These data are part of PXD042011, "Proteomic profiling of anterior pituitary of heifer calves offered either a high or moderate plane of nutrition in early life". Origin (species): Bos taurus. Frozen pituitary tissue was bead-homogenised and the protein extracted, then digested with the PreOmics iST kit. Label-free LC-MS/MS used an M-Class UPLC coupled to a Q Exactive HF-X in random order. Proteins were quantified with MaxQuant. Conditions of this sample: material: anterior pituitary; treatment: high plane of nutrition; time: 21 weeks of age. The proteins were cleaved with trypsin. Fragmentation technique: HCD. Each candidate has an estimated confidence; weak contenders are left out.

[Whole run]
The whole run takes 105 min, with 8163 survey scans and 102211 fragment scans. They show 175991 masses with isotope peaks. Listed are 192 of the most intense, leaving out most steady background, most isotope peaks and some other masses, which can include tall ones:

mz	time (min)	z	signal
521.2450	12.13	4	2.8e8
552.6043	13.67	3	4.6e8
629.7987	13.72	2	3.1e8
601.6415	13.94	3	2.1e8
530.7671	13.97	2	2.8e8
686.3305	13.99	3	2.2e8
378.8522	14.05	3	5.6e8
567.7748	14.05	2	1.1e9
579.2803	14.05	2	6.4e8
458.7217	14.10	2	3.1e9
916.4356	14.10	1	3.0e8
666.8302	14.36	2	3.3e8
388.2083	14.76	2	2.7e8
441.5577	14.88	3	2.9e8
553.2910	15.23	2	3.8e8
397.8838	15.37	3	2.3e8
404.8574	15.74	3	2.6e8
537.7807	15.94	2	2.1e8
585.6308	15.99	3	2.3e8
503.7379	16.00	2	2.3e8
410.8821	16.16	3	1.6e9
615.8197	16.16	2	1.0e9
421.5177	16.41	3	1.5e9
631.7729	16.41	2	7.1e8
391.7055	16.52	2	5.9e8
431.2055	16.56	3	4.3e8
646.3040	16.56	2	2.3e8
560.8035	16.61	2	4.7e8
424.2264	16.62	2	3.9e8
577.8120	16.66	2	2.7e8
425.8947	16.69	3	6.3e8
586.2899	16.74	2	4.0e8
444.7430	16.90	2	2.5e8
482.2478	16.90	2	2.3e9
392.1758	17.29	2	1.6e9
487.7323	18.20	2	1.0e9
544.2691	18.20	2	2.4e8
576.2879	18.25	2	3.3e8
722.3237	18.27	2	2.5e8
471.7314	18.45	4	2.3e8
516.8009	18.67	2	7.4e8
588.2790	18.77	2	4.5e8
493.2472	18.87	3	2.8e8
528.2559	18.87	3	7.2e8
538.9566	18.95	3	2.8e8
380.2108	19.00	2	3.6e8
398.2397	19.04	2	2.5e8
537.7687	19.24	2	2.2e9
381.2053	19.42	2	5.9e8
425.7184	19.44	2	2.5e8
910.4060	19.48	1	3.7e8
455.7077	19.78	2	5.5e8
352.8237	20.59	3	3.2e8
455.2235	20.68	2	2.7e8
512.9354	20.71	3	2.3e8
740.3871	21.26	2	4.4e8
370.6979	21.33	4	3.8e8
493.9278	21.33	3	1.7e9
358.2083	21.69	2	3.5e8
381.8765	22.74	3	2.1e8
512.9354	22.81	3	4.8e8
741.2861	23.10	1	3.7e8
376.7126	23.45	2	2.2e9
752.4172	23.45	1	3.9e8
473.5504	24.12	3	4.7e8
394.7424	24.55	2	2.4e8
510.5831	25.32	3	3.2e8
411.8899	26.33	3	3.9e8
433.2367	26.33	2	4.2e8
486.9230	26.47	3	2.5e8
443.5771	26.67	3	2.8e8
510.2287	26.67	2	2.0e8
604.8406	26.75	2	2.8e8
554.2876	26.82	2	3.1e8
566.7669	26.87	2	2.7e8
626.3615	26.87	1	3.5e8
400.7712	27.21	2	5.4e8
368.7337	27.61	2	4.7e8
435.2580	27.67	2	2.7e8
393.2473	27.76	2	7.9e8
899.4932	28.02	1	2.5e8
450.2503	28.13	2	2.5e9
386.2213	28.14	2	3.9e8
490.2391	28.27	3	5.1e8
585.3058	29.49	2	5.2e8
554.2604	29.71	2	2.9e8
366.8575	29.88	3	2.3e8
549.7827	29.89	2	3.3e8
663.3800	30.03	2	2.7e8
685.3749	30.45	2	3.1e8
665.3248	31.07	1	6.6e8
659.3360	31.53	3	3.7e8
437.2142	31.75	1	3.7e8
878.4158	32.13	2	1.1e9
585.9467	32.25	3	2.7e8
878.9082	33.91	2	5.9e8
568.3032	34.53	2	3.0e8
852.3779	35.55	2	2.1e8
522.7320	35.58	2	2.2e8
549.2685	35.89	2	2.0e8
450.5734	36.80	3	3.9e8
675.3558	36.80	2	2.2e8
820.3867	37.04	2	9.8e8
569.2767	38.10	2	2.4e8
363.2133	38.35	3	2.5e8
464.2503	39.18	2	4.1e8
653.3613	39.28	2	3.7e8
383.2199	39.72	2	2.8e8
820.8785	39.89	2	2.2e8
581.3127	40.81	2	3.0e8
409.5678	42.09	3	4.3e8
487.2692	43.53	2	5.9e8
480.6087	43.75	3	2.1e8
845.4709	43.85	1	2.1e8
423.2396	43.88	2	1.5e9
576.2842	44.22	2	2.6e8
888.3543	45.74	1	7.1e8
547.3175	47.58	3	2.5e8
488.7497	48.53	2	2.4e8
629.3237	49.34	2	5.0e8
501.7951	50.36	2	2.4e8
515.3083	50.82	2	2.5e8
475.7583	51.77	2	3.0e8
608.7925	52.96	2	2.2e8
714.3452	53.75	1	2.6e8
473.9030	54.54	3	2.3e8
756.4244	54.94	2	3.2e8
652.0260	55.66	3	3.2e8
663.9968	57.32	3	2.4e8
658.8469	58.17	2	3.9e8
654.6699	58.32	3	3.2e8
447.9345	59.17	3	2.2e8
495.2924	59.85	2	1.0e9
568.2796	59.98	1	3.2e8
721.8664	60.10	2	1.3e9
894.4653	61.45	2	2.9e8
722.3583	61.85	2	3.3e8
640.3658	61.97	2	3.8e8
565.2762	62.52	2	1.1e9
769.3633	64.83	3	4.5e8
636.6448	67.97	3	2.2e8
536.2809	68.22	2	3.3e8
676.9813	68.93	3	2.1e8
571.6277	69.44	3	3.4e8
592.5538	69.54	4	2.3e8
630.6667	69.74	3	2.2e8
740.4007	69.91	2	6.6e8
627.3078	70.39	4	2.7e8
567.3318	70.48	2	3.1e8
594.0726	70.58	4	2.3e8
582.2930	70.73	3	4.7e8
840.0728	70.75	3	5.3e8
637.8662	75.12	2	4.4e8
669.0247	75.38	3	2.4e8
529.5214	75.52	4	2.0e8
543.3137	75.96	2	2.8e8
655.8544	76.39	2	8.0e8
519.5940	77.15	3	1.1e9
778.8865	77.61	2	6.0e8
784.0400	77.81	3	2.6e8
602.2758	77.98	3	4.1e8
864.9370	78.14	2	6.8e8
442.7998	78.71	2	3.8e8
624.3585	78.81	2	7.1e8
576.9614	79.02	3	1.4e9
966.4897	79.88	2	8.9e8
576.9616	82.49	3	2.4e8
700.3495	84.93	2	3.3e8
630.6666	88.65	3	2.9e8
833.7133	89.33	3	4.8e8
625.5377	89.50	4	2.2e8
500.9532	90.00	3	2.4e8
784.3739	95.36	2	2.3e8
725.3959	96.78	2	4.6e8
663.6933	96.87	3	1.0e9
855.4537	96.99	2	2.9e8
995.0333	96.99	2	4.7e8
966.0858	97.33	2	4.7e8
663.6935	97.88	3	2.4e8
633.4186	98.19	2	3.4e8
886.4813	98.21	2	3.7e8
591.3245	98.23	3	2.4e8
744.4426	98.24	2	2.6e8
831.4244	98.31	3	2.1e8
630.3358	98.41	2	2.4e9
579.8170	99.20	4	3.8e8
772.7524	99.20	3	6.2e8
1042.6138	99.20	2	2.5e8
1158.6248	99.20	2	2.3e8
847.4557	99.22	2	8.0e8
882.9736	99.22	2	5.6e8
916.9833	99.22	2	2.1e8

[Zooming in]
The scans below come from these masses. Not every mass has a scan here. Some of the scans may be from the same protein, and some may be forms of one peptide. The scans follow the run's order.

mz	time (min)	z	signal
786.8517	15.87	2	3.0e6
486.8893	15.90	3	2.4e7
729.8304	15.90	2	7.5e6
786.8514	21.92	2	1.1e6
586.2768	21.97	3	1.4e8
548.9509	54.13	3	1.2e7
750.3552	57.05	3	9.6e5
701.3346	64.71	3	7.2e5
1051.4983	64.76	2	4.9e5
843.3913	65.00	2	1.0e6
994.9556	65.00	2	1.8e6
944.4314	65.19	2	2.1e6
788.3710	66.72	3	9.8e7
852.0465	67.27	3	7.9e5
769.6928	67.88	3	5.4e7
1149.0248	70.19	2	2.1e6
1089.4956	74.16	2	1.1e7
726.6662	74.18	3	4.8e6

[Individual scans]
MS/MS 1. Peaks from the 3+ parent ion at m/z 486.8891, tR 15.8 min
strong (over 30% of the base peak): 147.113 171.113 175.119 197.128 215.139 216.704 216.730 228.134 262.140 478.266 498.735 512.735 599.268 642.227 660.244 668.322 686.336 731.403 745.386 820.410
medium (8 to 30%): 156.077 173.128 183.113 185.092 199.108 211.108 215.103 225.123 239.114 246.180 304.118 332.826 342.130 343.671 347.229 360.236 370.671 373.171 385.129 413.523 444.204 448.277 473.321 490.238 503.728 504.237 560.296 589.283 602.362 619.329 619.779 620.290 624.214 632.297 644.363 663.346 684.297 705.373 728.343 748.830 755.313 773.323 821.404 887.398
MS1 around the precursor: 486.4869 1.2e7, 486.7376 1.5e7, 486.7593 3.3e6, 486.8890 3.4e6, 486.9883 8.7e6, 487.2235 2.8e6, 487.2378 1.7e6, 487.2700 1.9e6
Best candidate: SC(+57.02)HTSSLPTPEDK (0.99)
Fragment ions:
147.113 → y1
262.140 → y2
342.130 → int(PED)
343.671 → y6^2+
373.171 → y3-H2O
385.129 → b3
589.283 → y5
599.268 → b11^2+
642.227 → b6-H2O
660.244 → b6
668.322 → y6-H2O
686.336 → y6
755.313 → b7-H2O
773.323 → b7

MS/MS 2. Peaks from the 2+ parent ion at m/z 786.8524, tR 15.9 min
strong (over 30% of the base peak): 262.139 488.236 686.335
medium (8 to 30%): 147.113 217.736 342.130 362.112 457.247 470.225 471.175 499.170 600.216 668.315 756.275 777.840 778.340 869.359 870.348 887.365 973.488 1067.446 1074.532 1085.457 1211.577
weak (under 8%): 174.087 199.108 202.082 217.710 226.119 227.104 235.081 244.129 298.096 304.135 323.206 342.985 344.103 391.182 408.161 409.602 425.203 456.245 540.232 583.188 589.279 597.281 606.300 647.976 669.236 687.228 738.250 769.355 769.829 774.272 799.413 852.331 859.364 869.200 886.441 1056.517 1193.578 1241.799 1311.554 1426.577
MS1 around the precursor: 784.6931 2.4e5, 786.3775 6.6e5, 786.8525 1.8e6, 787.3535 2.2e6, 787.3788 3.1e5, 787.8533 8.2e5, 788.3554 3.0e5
Relative to scan 1, this peptide measures about 114.04 Da heavier. Recurring here: that scan's y1, y2, y5 and y6. Shifted by that mass: scan 1's b3 to 499.170 (b4 here), b6 to 774.272 (b7 here), b7 to 887.365 (b8 here).
Best candidate: NSC(+57.02)HTSSLPTPEDK (0.99)
Fragment ions:
147.113 → y1
174.087 → a2
199.108 → int(PT)
202.082 → b2
227.104 → int(PE)
244.129 → y2-H2O
262.139 → y2
298.096 → int(C(+57.02)H)
342.130 → int(PED)
344.103 → b3-H2O
362.112 → b3
391.182 → y3
425.203 → int(PTPE)
470.225 → y4-H2O
471.175 → a4
488.236 → y4
499.170 → b4
540.232 → int(PTPED)
583.188 → b5-NH3
589.279 → y5
600.216 → b5
606.300 → y11^2+
668.315 → y6-H2O
669.236 → b6-H2O
686.335 → y6
756.275 → b7-H2O
774.272 → b7
777.840 → precursor-H2O^2+
778.340 → precursor-NH3^2+
799.413 → y7
869.359 → b8-H2O
870.348 → b8-NH3
886.441 → y8
887.365 → b8
973.488 → y9
1056.517 → y10-H2O
1067.446 → b10-H2O
1074.532 → y10
1085.457 → b10
1193.578 → y11-H2O
1211.577 → y11
1311.554 → b12
1426.577 → b13

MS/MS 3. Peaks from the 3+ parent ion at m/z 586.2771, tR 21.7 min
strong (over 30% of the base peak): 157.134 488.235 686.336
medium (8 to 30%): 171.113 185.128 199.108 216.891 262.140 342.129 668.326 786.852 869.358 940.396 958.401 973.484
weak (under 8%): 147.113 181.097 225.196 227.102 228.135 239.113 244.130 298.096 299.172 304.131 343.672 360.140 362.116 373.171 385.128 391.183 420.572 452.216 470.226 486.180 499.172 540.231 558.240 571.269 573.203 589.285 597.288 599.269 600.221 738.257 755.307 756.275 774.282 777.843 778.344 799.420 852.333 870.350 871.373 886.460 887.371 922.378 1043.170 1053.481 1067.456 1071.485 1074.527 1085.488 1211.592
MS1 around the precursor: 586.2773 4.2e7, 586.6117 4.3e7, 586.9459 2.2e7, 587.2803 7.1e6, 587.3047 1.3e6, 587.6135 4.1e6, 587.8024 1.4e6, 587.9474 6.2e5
Relative to scan 2, this peptide measures about 184.12 Da heavier. Recurring here: that scan's y4, y5, y6, y7, y8, y9, y10 and y11. Moved by the same mass: scan 2's b7 to 958.401 (b9 here), b8 to 1071.485 (b10 here).
Best candidate: ALNSC(+57.02)HTSSLPTPEDK (0.99)
Fragment ions:
147.113 → y1
157.134 → a2
171.113 → int(PT-CO)
181.097 → int(PT-H2O)
185.128 → b2
199.108 → int(PT)
227.102 → int(PE)
228.135 → int(LN)
239.113 → int(HT)
244.130 → y2-H2O
262.140 → y2
298.096 → int(C(+57.02)H)
299.172 → b3
342.129 → int(PED)
343.672 → y6^2+
362.116 → int(NSC(+57.02))
373.171 → y3-H2O
385.128 → int(SC(+57.02)H)
391.183 → y3
470.226 → y4-H2O
486.180 → int(SC(+57.02)HT)
488.235 → y4
499.172 → int(NSC(+57.02)H)
540.231 → int(PTPED)
571.269 → y5-H2O
589.285 → y5
597.288 → y11-H2O^2+
668.326 → y6-H2O
686.336 → y6
777.843 → y14-H2O^2+
778.344 → y14-NH3^2+
786.852 → y14^2+
799.420 → y7
871.373 → b8
886.460 → y8
940.396 → b9-H2O
958.401 → b9
973.484 → y9
1053.481 → b10-H2O
1071.485 → b10
1074.527 → y10
1211.592 → y11

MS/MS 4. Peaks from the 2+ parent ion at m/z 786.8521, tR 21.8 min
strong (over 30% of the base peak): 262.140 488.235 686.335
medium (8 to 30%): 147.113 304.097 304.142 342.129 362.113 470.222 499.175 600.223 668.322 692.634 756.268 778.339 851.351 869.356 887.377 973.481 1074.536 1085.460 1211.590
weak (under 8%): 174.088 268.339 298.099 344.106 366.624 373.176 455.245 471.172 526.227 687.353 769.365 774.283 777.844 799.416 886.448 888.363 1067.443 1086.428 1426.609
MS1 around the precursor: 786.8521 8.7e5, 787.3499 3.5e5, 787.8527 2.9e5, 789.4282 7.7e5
The same precursor as scan 2, but 6 min later. Shared peaks include scan 2's y2, y4, y6, y7, y8, y9, y10 and y11.
Best candidate: NSC(+57.02)HTSSLPTPEDK (0.99)
Fragment ions:
147.113 → y1
174.088 → a2
262.140 → y2
298.099 → int(C(+57.02)H)
342.129 → int(PED)
344.106 → b3-H2O
362.113 → b3
373.176 → y3-H2O
470.222 → y4-H2O
488.235 → y4
499.175 → b4
600.223 → b5
668.322 → y6-H2O
686.335 → y6
756.268 → b7-H2O
774.283 → b7
777.844 → precursor-H2O^2+
778.339 → precursor-NH3^2+
799.416 → y7
869.356 → b8-H2O
886.448 → y8
887.377 → b8
973.481 → y9
1067.443 → b10-H2O
1074.536 → y10
1085.460 → b10
1211.590 → y11
1426.609 → b13

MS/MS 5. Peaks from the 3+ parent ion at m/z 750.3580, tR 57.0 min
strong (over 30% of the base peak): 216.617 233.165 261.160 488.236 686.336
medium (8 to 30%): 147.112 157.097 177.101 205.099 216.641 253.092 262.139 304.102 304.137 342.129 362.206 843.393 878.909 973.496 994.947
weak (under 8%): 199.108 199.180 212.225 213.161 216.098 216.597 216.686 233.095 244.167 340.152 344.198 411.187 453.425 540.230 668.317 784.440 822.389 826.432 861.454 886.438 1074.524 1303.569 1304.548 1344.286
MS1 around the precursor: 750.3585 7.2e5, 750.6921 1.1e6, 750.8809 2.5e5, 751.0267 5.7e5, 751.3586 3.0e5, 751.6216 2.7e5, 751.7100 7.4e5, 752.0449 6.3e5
Compared with scan 3, this peptide measures about 492.24 Da heavier. Shared peaks include scan 3's y1, y2, y4, y6, y9 and y10.
Best candidate: FITMALNSC(+57.02)HTSSLPTPEDK (0.99)
Fragment ions:
147.112 → y1
199.108 → int(PT)
205.099 → int(TM-CO)
233.095 → int(TM)
233.165 → a2
261.160 → b2
262.139 → y2
342.129 → int(PED)
344.198 → b3-H2O
362.206 → b3
488.236 → y4
540.230 → int(PTPED)
668.317 → y6-H2O
686.336 → y6
822.389 → b15-NH3^2+
843.393 → y15^2+
878.909 → y16^2+
886.438 → y8
973.496 → y9
994.947 → y18^2+
1074.524 → y10

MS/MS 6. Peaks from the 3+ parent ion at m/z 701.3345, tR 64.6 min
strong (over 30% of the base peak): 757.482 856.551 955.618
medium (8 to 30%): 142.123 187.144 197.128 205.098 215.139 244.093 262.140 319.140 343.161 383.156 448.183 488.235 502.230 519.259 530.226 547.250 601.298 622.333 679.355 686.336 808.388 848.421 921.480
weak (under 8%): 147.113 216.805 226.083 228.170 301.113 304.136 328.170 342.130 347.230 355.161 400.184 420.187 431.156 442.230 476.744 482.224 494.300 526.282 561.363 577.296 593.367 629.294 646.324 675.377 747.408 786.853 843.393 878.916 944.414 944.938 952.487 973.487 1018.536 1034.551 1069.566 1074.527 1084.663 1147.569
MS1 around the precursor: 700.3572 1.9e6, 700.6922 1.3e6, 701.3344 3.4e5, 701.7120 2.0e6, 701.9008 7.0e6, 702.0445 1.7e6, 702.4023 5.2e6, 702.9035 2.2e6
Relative to scan 5, the neutral mass is about 147.07 Da lighter. Shared peaks include that scan's y1, y2, y4, y6, y9, y10, y15^2+ and y16^2+. Shifted by that mass: scan 5's b3 to 215.139 (b2 here).
Best candidate: ITMALNSC(+57.02)HTSSLPTPEDK (0.99)
Fragment ions:
147.113 → y1
187.144 → a2
197.128 → b2-H2O
215.139 → b2
262.140 → y2
328.170 → b3-H2O
342.130 → int(PED)
488.235 → y4
686.336 → y6
786.853 → y14^2+
843.393 → y15^2+
878.916 → y16^2+
973.487 → y9
1074.527 → y10

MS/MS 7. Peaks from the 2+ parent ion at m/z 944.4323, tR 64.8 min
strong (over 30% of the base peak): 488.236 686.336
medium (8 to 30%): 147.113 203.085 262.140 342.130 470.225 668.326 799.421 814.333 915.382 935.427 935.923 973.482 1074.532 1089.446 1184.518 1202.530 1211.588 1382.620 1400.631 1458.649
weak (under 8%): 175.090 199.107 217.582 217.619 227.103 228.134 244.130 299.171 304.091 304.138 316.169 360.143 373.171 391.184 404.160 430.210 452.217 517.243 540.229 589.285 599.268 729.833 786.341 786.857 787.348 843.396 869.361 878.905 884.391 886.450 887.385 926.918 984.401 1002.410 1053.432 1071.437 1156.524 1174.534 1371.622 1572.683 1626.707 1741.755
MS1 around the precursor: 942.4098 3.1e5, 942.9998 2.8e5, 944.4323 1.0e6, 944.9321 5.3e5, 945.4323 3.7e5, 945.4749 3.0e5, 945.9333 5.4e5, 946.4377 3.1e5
Relative to scan 3, this peptide measures about 131.04 Da heavier. Shared peaks include that scan's y5, y6, y7, y8, y9, y10, y11 and y14^2+. Shifted by that mass: that scan's b2 to 316.169 (b3 here), b3 to 430.210 (b4 here), b8 to 1002.410 (b9 here), b9 to 1089.446 (b10 here), b10 to 1202.530 (b11 here).
Best candidate: MALNSC(+57.02)HTSSLPTPEDK (0.99)
Fragment ions:
147.113 → y1
175.090 → a2
199.107 → int(PT)
203.085 → b2
227.103 → int(PE)
228.134 → int(LN)
244.130 → y2-H2O
262.140 → y2
299.171 → int(ALN)
316.169 → b3
342.130 → int(PED)
373.171 → y3-H2O
391.184 → y3
430.210 → b4
470.225 → y4-H2O
488.236 → y4
517.243 → b5
540.229 → int(PTPED)
589.285 → y5
668.326 → y6-H2O
686.336 → y6
729.833 → y13^2+
786.341 → a7
786.857 → y14^2+
799.421 → y7
814.333 → b7
843.396 → y15^2+
878.905 → y16^2+
886.450 → y8
887.385 → a8
915.382 → b8
935.427 → precursor-H2O^2+
935.923 → precursor-NH3^2+
973.482 → y9
984.401 → b9-H2O
1002.410 → b9
1071.437 → b10-H2O
1074.532 → y10
1089.446 → b10
1174.534 → a11
1184.518 → b11-H2O
1202.530 → b11
1211.588 → y11
1371.622 → y12
1382.620 → b13-H2O
1400.631 → b13
1458.649 → y13
1572.683 → y14
1741.755 → b16

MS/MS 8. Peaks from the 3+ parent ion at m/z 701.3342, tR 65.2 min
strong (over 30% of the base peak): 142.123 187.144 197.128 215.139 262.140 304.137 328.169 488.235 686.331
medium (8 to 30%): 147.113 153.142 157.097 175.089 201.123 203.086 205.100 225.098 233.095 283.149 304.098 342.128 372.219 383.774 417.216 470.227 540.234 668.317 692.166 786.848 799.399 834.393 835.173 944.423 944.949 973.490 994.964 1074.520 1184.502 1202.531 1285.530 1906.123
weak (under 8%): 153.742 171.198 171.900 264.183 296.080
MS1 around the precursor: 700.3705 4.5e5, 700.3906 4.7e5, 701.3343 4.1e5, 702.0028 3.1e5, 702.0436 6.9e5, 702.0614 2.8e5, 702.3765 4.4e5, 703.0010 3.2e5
Same precursor as scan 6. Shared peaks include that scan's b2, y1, y2, y4, y6, y9, y10 and y14^2+.
Best candidate: ITMALNSC(+57.02)HTSSLPTPEDK (0.99)
Fragment ions:
147.113 → y1
175.089 → int(MA-CO)
187.144 → a2
197.128 → b2-H2O
201.123 → int(SL)
203.086 → int(MA)
205.100 → int(TM-CO)
215.139 → b2
233.095 → int(TM)
262.140 → y2
328.169 → b3-H2O
342.128 → int(PED)
417.216 → b4
470.227 → y4-H2O
488.235 → y4
668.317 → y6-H2O
686.331 → y6
786.848 → y14^2+
834.393 → y15-H2O^2+
944.423 → y17^2+
973.490 → y9
994.964 → y18^2+
1074.520 → y10

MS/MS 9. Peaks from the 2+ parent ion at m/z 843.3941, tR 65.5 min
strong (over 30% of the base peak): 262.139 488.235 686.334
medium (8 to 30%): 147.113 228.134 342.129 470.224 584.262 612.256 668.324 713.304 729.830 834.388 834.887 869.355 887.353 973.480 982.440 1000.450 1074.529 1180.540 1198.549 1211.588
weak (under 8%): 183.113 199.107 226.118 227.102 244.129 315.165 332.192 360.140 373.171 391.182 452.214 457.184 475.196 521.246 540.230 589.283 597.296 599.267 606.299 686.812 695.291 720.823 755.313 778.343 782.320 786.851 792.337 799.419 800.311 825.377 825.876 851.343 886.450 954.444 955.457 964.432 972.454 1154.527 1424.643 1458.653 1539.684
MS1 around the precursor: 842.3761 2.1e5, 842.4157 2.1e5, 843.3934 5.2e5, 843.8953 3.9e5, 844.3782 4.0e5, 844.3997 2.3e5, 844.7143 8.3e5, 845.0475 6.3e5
Relative to scan 3, this peptide measures about 71.04 Da lighter. Recurring here: that scan's y5, y6, y7, y8, y9, y10, y11 and y14^2+. Shifted by that mass: that scan's b3 to 228.134 (b2 here), b10 to 1000.450 (b9 here).
Best candidate: LNSC(+57.02)HTSSLPTPEDK (0.99)
Fragment ions:
147.113 → y1
199.107 → int(PT)
227.102 → int(PE)
228.134 → b2
244.129 → y2-H2O
262.139 → y2
315.165 → b3
342.129 → int(PED)
373.171 → y3-H2O
391.182 → y3
457.184 → b4-H2O
470.224 → y4-H2O
475.196 → b4
488.235 → y4
540.230 → int(PTPED)
584.262 → a5
589.283 → y5
597.296 → y11-H2O^2+
606.299 → y11^2+
612.256 → b5
668.324 → y6-H2O
686.334 → y6
695.291 → b6-H2O
713.304 → b6
720.823 → y13-H2O^2+
729.830 → y13^2+
778.343 → y14-NH3^2+
782.320 → b7-H2O
786.851 → y14^2+
799.419 → y7
834.388 → precursor-H2O^2+
834.887 → precursor-NH3^2+
869.355 → b8-H2O
886.450 → y8
972.454 → a9
973.480 → y9
982.440 → b9-H2O
1000.450 → b9
1074.529 → y10
1180.540 → b11-H2O
1198.549 → b11
1211.588 → y11
1424.643 → b13
1458.653 → y13
1539.684 → b14

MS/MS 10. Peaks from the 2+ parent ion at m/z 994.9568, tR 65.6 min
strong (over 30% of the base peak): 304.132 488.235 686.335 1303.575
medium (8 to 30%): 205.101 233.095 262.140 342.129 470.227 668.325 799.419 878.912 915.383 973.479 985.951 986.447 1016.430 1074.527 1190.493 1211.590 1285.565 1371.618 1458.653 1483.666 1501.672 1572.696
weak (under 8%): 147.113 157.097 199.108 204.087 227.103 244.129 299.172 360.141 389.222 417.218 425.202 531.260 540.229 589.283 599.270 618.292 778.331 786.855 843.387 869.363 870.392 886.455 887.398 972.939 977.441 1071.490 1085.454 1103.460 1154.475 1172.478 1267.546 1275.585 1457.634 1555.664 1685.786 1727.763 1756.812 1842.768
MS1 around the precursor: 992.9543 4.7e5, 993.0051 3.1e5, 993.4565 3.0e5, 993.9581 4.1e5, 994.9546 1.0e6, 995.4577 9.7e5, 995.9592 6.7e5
Against scan 7, the neutral mass is about 101.05 Da heavier. Shared peaks include scan 7's y10, y11, y12, y13, y14, y14^2+, y15^2+ and y16^2+. Shifted by that mass: that scan's b2 to 304.132 (b3 here), b3 to 417.218 (b4 here), b4 to 531.260 (b5 here), b5 to 618.292 (b6 here), b7 to 915.383 (b8 here).
Best candidate: TMALNSC(+57.02)HTSSLPTPEDK (0.99)
Fragment ions:
147.113 → y1
199.108 → int(PT)
205.101 → a2
227.103 → int(PE)
233.095 → b2
244.129 → y2-H2O
262.140 → y2
299.172 → int(ALN)
304.132 → b3
342.129 → int(PED)
389.222 → a4
417.218 → b4
425.202 → int(PTPE)
470.227 → y4-H2O
488.235 → y4
531.260 → b5
540.229 → int(PTPED)
589.283 → y5
618.292 → b6
668.325 → y6-H2O
686.335 → y6
786.855 → y14^2+
799.419 → y7
843.387 → y15^2+
870.392 → y16-NH3^2+
878.912 → y16^2+
886.455 → y8
915.383 → b8
973.479 → y9
985.951 → precursor-H2O^2+
986.447 → precursor-NH3^2+
1016.430 → b9
1074.527 → y10
1085.454 → b10-H2O
1103.460 → b10
1172.478 → b11-H2O
1190.493 → b11
1211.590 → y11
1275.585 → a12
1285.565 → b12-H2O
1303.575 → b12
1371.618 → y12
1458.653 → y13
1483.666 → b14-H2O
1501.672 → b14
1555.664 → y14-NH3
1572.696 → y14
1685.786 → y15
1727.763 → b16
1756.812 → y16

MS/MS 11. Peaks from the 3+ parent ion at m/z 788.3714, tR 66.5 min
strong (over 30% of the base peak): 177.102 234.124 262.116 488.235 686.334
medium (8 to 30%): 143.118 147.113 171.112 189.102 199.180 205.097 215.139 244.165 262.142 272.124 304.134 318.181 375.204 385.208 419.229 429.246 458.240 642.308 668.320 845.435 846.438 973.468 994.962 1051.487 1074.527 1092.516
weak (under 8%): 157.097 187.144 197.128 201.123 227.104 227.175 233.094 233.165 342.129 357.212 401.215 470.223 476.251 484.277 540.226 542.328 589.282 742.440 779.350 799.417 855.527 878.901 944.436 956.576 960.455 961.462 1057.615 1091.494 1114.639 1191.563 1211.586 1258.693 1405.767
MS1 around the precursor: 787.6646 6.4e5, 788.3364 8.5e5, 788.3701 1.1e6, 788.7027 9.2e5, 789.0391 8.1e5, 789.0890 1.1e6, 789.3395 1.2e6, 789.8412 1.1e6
Relative to scan 5, the neutral mass is about 114.04 Da heavier. Recurring here: scan 5's y1, y2, y4, y6, y10, y16^2+ and y18^2+. Moved by the same mass: scan 5's b2 to 375.204 (b3 here), b3 to 476.251 (b4 here).
Best candidate: (+57.02)-GFITMALNSC(+57.02)HTSSLPTPEDK (0.65)
Fragment ions:
147.113 → y1
187.144 → int(IT-CO)
197.128 → int(IT-H2O)
201.123 → int(SL)
215.139 → int(IT)
227.104 → int(PE)
233.094 → int(TM)
234.124 → a2
262.116 → b2
262.142 → y2
304.134 → int(TMA)
342.129 → int(PED)
375.204 → b3
385.208 → int(SSLP)
458.240 → b4-H2O
470.223 → y4-H2O
476.251 → b4
488.235 → y4
540.226 → int(PTPED)
589.282 → y5
668.320 → y6-H2O
686.334 → y6
799.417 → y7
878.901 → y16^2+
944.436 → y17^2+
973.468 → y9
994.962 → y18^2+
1051.487 → b19^2+
1074.527 → y10
1211.586 → y11

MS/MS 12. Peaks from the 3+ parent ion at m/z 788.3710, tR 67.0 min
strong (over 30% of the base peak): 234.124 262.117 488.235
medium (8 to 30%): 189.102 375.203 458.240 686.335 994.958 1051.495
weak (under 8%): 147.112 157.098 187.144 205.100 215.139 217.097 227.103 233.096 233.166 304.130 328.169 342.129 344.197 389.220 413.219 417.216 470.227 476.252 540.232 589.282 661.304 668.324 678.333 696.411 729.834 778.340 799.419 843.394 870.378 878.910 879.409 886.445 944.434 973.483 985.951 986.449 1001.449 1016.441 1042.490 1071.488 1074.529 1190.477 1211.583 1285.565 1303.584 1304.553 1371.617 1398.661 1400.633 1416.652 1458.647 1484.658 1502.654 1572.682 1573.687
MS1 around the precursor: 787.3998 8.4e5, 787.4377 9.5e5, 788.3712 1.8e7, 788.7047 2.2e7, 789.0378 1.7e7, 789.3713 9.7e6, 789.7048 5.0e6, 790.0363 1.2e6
Relative to scan 5, the neutral mass is about 114.04 Da heavier. The peaks in common include that scan's y4, y6, y8, y9, y10, y15^2+, y16^2+ and y18^2+. Moved by the same mass: scan 5's b2 to 375.203 (b3 here), b3 to 476.252 (b4 here).
Best candidate: (+57.02)-GFITMALNSC(+57.02)HTSSLPTPEDK (0.70)
Fragment ions:
147.112 → y1
187.144 → int(IT-CO)
205.100 → int(TM-CO)
215.139 → int(IT)
227.103 → int(PE)
233.096 → int(TM)
234.124 → a2
262.117 → b2
304.130 → int(TMA)
342.129 → int(PED)
375.203 → b3
417.216 → int(ITMA)
458.240 → b4-H2O
470.227 → y4-H2O
476.252 → b4
488.235 → y4
540.232 → int(PTPED)
589.282 → y5
668.324 → y6-H2O
678.333 → b6
686.335 → y6
729.834 → y13^2+
778.340 → y14-NH3^2+
799.419 → y7
843.394 → y15^2+
878.910 → y16^2+
879.409 → b16-NH3^2+
886.445 → y8
944.434 → y17^2+
973.483 → y9
985.951 → y18-H2O^2+
986.449 → y18-NH3^2+
994.958 → y18^2+
1042.490 → b19-H2O^2+
1051.495 → b19^2+
1074.529 → y10
1211.583 → y11
1371.617 → y12
1458.647 → y13
1572.682 → y14
1573.687 → y14 M+1

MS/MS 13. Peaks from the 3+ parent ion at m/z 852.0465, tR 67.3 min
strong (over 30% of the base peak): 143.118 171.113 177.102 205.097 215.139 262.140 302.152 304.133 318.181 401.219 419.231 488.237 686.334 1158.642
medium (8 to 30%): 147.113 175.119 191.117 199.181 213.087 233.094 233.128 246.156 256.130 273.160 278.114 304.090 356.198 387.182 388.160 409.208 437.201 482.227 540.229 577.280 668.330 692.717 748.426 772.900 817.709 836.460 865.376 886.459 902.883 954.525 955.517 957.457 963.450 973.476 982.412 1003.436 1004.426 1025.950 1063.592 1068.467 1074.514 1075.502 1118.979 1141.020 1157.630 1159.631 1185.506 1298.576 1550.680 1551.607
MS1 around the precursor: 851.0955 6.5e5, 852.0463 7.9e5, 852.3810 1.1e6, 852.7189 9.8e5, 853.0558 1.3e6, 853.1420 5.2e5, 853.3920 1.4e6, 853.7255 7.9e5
Against scan 5, this peptide measures about 305.07 Da heavier. Recurring here: scan 5's y1, y2, y4, y6, y9 and y10.
Best candidate: GFITMALNSC(+305.07)HTSSLPTPEDK (0.80)
Fragment ions:
147.113 → y1
177.102 → a2
205.097 → b2
215.139 → int(IT)
233.094 → int(TM)
262.140 → y2
304.133 → int(TMA)
318.181 → b3
401.219 → b4-H2O
419.231 → b4
488.237 → y4
540.229 → int(PTPED)
668.330 → y6-H2O
686.334 → y6
886.459 → y8
973.476 → y9
1068.467 → y17^2+
1074.514 → y10
1118.979 → y18^2+

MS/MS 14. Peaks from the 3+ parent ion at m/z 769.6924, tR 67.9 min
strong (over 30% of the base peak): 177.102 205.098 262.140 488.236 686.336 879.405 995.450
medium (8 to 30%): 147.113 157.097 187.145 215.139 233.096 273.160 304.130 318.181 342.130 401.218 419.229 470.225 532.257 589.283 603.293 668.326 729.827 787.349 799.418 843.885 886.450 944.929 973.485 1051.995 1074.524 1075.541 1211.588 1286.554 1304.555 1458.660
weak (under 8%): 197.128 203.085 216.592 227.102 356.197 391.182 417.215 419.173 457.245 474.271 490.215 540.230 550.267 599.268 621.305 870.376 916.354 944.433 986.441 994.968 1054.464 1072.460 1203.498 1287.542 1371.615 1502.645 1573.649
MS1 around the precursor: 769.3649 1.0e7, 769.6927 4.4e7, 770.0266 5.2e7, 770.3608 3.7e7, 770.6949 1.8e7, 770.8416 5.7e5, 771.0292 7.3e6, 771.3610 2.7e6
Against scan 5, the neutral mass is about 58.00 Da heavier. Shared peaks include scan 5's y1, y2, y4, y6, y8, y9 and y10.
Best candidate: GFITMALN(+0.98)SC(+57.02)HTSSLPTPEDK (0.99)
Fragment ions:
147.113 → y1
177.102 → a2
187.145 → int(IT-CO)
197.128 → int(IT-H2O)
203.085 → int(MA)
205.098 → b2
215.139 → int(IT)
227.102 → int(PE)
233.096 → int(TM)
262.140 → y2
318.181 → b3
342.130 → int(PED)
391.182 → y3
401.218 → b4-H2O
417.215 → int(ITMA)
419.229 → b4
470.225 → y4-H2O
488.236 → y4
532.257 → b5-H2O
540.230 → int(PTPED)
550.267 → b5
589.283 → y5
603.293 → b6-H2O
621.305 → b6
668.326 → y6-H2O
686.336 → y6
729.827 → y13^2+
787.349 → y14^2+
799.418 → y7
843.885 → y15^2+
879.405 → y16^2+
886.450 → y8
944.929 → y17^2+
973.485 → y9
986.441 → y18-H2O^2+
995.450 → y18^2+
1051.995 → y19^2+
1072.460 → b20-NH3^2+
1074.524 → y10
1211.588 → y11
1371.615 → y12
1458.660 → y13

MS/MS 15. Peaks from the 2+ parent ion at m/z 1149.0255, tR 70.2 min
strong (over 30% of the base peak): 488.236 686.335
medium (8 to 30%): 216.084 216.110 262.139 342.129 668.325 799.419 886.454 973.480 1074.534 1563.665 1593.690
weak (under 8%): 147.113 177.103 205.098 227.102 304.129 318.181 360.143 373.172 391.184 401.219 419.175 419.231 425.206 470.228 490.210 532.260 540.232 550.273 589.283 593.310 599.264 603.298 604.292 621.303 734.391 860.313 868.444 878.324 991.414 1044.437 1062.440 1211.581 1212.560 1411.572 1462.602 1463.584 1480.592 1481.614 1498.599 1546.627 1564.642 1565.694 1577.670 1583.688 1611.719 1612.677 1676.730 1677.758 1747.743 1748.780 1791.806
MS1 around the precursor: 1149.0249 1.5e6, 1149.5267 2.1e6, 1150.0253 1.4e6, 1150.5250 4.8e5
Against scan 14, the neutral mass is about 10.02 Da lighter. The peaks in common include scan 14's y4, y5, y6, y7, y8, y9, y10 and y11.
Best candidate: GFITMALNSC(+47.98)HTSSLPTPEDK (0.85)
Fragment ions:
147.113 → y1
177.103 → a2
205.098 → b2
227.102 → int(PE)
262.139 → y2
318.181 → b3
342.129 → int(PED)
373.172 → y3-H2O
391.184 → y3
401.219 → b4-H2O
419.231 → b4
425.206 → int(PTPE)
470.228 → y4-H2O
488.236 → y4
532.260 → b5-H2O
540.232 → int(PTPED)
550.273 → b5
589.283 → y5
593.310 → a6
603.298 → b6-H2O
621.303 → b6
668.325 → y6-H2O
686.335 → y6
734.391 → b7
799.419 → y7
868.444 → y8-H2O
886.454 → y8
973.480 → y9
1074.534 → y10
1211.581 → y11
1481.614 → b14-NH3
1546.627 → y14-NH3
1563.665 → y14
1593.690 → b15-H2O
1611.719 → b15
1676.730 → y15
1791.806 → b17-H2O

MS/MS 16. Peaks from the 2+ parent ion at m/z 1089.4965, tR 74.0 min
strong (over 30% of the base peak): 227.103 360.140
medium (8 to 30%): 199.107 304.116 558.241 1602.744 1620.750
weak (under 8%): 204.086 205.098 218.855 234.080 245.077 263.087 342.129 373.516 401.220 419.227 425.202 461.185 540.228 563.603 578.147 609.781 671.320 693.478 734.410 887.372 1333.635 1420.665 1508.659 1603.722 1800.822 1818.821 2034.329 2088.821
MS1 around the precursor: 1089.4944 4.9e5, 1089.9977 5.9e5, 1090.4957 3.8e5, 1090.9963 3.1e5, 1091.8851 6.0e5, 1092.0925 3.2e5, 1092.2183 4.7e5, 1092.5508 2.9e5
Best candidate: GFITMALNSC(+57.02)HTSSLPTPED (0.90)
Fragment ions:
199.107 → int(PT)
205.098 → b2
227.103 → int(PE)
245.077 → y2-H2O
263.087 → y2
342.129 → y3-H2O
360.140 → y3
401.220 → b4-H2O
419.227 → b4
425.202 → int(PTPE)
461.185 → y4
540.228 → y5-H2O
558.241 → y5
671.320 → y6
1602.744 → b15-H2O
1603.722 → b15-NH3
1620.750 → b15
1800.822 → b17-H2O
1818.821 → b17

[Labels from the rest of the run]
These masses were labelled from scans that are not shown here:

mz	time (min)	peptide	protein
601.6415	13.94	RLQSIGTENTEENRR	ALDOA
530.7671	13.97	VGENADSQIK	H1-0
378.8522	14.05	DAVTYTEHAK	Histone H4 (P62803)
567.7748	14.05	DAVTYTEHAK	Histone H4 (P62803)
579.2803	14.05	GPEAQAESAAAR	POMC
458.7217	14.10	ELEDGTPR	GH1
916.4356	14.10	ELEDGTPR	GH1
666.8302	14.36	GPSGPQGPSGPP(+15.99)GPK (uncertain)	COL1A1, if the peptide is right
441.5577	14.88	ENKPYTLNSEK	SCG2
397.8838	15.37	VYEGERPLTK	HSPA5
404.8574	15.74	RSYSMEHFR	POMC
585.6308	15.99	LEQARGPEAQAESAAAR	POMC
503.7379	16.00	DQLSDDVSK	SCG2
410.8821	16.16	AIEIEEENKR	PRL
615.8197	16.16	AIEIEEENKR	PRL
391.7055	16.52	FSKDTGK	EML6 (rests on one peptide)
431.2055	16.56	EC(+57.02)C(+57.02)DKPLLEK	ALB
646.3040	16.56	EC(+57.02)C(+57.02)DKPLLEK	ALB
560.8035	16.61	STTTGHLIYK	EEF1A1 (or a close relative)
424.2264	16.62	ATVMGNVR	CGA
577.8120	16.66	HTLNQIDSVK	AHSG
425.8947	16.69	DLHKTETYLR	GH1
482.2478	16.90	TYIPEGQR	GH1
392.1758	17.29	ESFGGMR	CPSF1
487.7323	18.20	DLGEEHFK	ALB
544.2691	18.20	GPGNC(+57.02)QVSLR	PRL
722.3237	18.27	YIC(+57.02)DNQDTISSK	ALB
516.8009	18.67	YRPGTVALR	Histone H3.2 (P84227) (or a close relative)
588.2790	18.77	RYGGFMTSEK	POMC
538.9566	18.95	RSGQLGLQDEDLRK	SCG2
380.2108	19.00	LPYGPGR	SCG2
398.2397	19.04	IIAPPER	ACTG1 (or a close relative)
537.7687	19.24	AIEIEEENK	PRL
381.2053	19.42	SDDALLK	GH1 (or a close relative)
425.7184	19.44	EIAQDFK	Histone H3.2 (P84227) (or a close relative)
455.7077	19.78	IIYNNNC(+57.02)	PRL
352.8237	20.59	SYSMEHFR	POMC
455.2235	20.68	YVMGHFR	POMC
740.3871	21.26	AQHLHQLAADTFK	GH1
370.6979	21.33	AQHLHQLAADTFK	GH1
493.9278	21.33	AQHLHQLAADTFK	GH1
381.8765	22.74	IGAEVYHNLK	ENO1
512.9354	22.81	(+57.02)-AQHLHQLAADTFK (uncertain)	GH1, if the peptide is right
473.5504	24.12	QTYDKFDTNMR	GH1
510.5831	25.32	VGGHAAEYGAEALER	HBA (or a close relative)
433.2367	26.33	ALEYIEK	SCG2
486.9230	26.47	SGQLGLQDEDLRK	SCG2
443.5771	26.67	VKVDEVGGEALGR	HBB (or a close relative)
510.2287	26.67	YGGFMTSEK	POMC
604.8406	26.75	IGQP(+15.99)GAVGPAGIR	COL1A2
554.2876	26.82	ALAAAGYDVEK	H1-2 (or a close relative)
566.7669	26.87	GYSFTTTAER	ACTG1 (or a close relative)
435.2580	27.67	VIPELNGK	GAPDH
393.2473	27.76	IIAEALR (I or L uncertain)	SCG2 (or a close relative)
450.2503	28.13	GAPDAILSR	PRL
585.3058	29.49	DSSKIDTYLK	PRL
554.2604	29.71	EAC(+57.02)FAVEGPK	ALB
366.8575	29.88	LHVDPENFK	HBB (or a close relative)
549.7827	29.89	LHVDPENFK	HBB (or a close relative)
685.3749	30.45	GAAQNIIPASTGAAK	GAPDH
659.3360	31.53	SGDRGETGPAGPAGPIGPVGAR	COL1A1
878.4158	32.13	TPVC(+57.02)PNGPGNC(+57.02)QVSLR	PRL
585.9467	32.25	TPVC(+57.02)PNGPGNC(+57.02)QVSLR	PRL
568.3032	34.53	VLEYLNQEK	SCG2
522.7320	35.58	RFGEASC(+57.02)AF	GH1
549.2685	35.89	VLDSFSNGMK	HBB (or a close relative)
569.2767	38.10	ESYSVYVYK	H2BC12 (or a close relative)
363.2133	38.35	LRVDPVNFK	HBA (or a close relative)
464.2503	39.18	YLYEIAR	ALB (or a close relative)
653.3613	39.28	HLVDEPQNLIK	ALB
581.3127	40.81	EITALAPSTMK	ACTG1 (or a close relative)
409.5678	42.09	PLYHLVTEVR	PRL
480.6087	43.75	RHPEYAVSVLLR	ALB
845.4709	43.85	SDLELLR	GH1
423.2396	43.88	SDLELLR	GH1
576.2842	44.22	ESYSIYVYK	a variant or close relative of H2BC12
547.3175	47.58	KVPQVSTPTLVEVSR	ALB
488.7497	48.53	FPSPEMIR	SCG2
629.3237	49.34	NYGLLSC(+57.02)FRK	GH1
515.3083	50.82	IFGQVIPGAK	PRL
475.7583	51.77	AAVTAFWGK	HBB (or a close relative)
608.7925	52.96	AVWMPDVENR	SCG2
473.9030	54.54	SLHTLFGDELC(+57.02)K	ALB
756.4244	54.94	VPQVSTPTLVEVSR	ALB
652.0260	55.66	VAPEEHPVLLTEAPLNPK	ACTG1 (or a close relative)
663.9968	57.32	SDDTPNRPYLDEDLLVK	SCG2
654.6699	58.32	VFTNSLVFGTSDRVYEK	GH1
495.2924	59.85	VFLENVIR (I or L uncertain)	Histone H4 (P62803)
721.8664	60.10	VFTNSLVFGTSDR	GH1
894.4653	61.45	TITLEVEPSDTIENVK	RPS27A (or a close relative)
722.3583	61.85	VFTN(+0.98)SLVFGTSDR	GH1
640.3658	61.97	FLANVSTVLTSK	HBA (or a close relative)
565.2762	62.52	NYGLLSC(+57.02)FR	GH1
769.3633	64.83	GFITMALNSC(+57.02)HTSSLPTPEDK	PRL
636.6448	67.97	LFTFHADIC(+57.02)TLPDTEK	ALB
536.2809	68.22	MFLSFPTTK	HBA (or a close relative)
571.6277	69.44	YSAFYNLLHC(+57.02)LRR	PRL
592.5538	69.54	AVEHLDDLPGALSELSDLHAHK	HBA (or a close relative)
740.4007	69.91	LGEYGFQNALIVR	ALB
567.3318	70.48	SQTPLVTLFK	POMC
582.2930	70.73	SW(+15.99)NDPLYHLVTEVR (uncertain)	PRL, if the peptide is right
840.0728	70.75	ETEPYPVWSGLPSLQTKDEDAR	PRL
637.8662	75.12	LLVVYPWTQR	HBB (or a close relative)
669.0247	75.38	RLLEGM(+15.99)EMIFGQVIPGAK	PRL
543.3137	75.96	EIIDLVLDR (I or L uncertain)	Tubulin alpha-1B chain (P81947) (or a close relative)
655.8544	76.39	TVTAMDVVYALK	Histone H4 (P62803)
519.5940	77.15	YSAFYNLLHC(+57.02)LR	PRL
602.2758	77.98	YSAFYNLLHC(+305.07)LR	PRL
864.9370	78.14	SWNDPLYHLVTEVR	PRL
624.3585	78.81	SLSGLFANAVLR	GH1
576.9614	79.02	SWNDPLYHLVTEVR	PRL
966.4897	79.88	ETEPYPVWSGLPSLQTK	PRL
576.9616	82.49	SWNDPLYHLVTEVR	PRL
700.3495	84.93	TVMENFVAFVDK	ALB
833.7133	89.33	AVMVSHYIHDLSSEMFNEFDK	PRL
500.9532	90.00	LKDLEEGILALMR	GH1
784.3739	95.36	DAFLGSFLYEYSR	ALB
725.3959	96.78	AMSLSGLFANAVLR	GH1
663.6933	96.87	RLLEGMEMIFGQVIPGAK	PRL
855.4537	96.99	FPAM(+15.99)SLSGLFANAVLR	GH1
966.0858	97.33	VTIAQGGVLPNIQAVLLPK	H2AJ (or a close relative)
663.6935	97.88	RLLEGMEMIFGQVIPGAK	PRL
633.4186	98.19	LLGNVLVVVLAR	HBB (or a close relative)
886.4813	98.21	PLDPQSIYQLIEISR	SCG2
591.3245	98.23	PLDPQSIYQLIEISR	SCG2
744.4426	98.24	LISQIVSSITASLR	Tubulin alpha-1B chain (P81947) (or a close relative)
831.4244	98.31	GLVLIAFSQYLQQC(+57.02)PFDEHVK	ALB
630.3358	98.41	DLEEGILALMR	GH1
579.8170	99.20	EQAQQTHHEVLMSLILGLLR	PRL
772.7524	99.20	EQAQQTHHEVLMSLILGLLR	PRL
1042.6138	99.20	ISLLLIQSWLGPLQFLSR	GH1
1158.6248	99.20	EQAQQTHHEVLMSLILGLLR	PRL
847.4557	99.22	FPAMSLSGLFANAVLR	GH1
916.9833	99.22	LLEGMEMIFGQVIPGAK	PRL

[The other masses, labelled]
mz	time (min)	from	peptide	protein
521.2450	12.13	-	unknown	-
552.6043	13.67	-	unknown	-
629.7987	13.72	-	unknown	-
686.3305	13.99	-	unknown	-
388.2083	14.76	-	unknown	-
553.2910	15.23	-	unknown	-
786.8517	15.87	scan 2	NSC(+57.02)HTSSLPTPEDK	PRL
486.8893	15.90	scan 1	SC(+57.02)HTSSLPTPEDK	PRL
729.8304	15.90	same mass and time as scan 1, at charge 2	SC(+57.02)HTSSLPTPEDK	PRL
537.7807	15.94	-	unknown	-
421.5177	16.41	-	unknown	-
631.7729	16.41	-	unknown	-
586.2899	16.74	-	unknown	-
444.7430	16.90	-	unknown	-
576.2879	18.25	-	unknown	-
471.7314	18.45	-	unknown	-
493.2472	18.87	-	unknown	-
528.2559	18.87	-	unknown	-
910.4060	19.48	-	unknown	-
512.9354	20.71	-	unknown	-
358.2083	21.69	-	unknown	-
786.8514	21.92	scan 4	NSC(+57.02)HTSSLPTPEDK	PRL
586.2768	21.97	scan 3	ALNSC(+57.02)HTSSLPTPEDK	PRL
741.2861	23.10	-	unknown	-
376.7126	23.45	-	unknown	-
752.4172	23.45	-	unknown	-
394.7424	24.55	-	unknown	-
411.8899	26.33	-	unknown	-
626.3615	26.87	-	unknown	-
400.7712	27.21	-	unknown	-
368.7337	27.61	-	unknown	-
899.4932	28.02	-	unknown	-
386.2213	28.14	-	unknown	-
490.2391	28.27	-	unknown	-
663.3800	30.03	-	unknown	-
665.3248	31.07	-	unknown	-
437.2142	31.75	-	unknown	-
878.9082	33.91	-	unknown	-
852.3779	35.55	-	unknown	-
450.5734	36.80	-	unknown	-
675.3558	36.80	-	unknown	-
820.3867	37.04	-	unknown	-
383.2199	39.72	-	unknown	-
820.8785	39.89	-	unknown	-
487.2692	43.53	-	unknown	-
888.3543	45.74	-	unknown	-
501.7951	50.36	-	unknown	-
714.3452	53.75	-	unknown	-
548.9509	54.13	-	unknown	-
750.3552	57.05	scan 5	FITMALNSC(+57.02)HTSSLPTPEDK	PRL
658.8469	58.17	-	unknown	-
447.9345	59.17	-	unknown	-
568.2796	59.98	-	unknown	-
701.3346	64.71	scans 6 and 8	ITMALNSC(+57.02)HTSSLPTPEDK	PRL
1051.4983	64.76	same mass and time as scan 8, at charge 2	ITMALNSC(+57.02)HTSSLPTPEDK	PRL
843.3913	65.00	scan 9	LNSC(+57.02)HTSSLPTPEDK	PRL
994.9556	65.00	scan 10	TMALNSC(+57.02)HTSSLPTPEDK	PRL
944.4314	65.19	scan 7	MALNSC(+57.02)HTSSLPTPEDK	PRL
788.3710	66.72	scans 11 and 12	(+57.02)-GFITMALNSC(+57.02)HTSSLPTPEDK (uncertain)	PRL, if the peptide is right
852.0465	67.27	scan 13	GFITMALNSC(+305.07)HTSSLPTPEDK (uncertain)	PRL, if the peptide is right
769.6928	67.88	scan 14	GFITMALN(+0.98)SC(+57.02)HTSSLPTPEDK	PRL
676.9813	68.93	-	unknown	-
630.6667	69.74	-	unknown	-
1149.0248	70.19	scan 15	GFITMALNSC(+47.98)HTSSLPTPEDK	PRL
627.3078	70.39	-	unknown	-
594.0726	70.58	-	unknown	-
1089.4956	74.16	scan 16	GFITMALNSC(+57.02)HTSSLPTPED	PRL
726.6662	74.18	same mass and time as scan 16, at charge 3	GFITMALNSC(+57.02)HTSSLPTPED	PRL
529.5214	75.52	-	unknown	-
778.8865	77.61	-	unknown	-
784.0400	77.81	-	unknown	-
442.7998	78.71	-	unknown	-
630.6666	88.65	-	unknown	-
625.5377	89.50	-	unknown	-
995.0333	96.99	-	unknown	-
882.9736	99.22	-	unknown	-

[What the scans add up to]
- Scans 1, 2, 3, 4, 5, 6, 7, 8, 9, 10, 14, 15 and 16: 10 peptides of Prolactin (PRL, P01239). These scans cover residues 79-99 of its 229 residues. Scans 11, 12 and 13 may belong here too.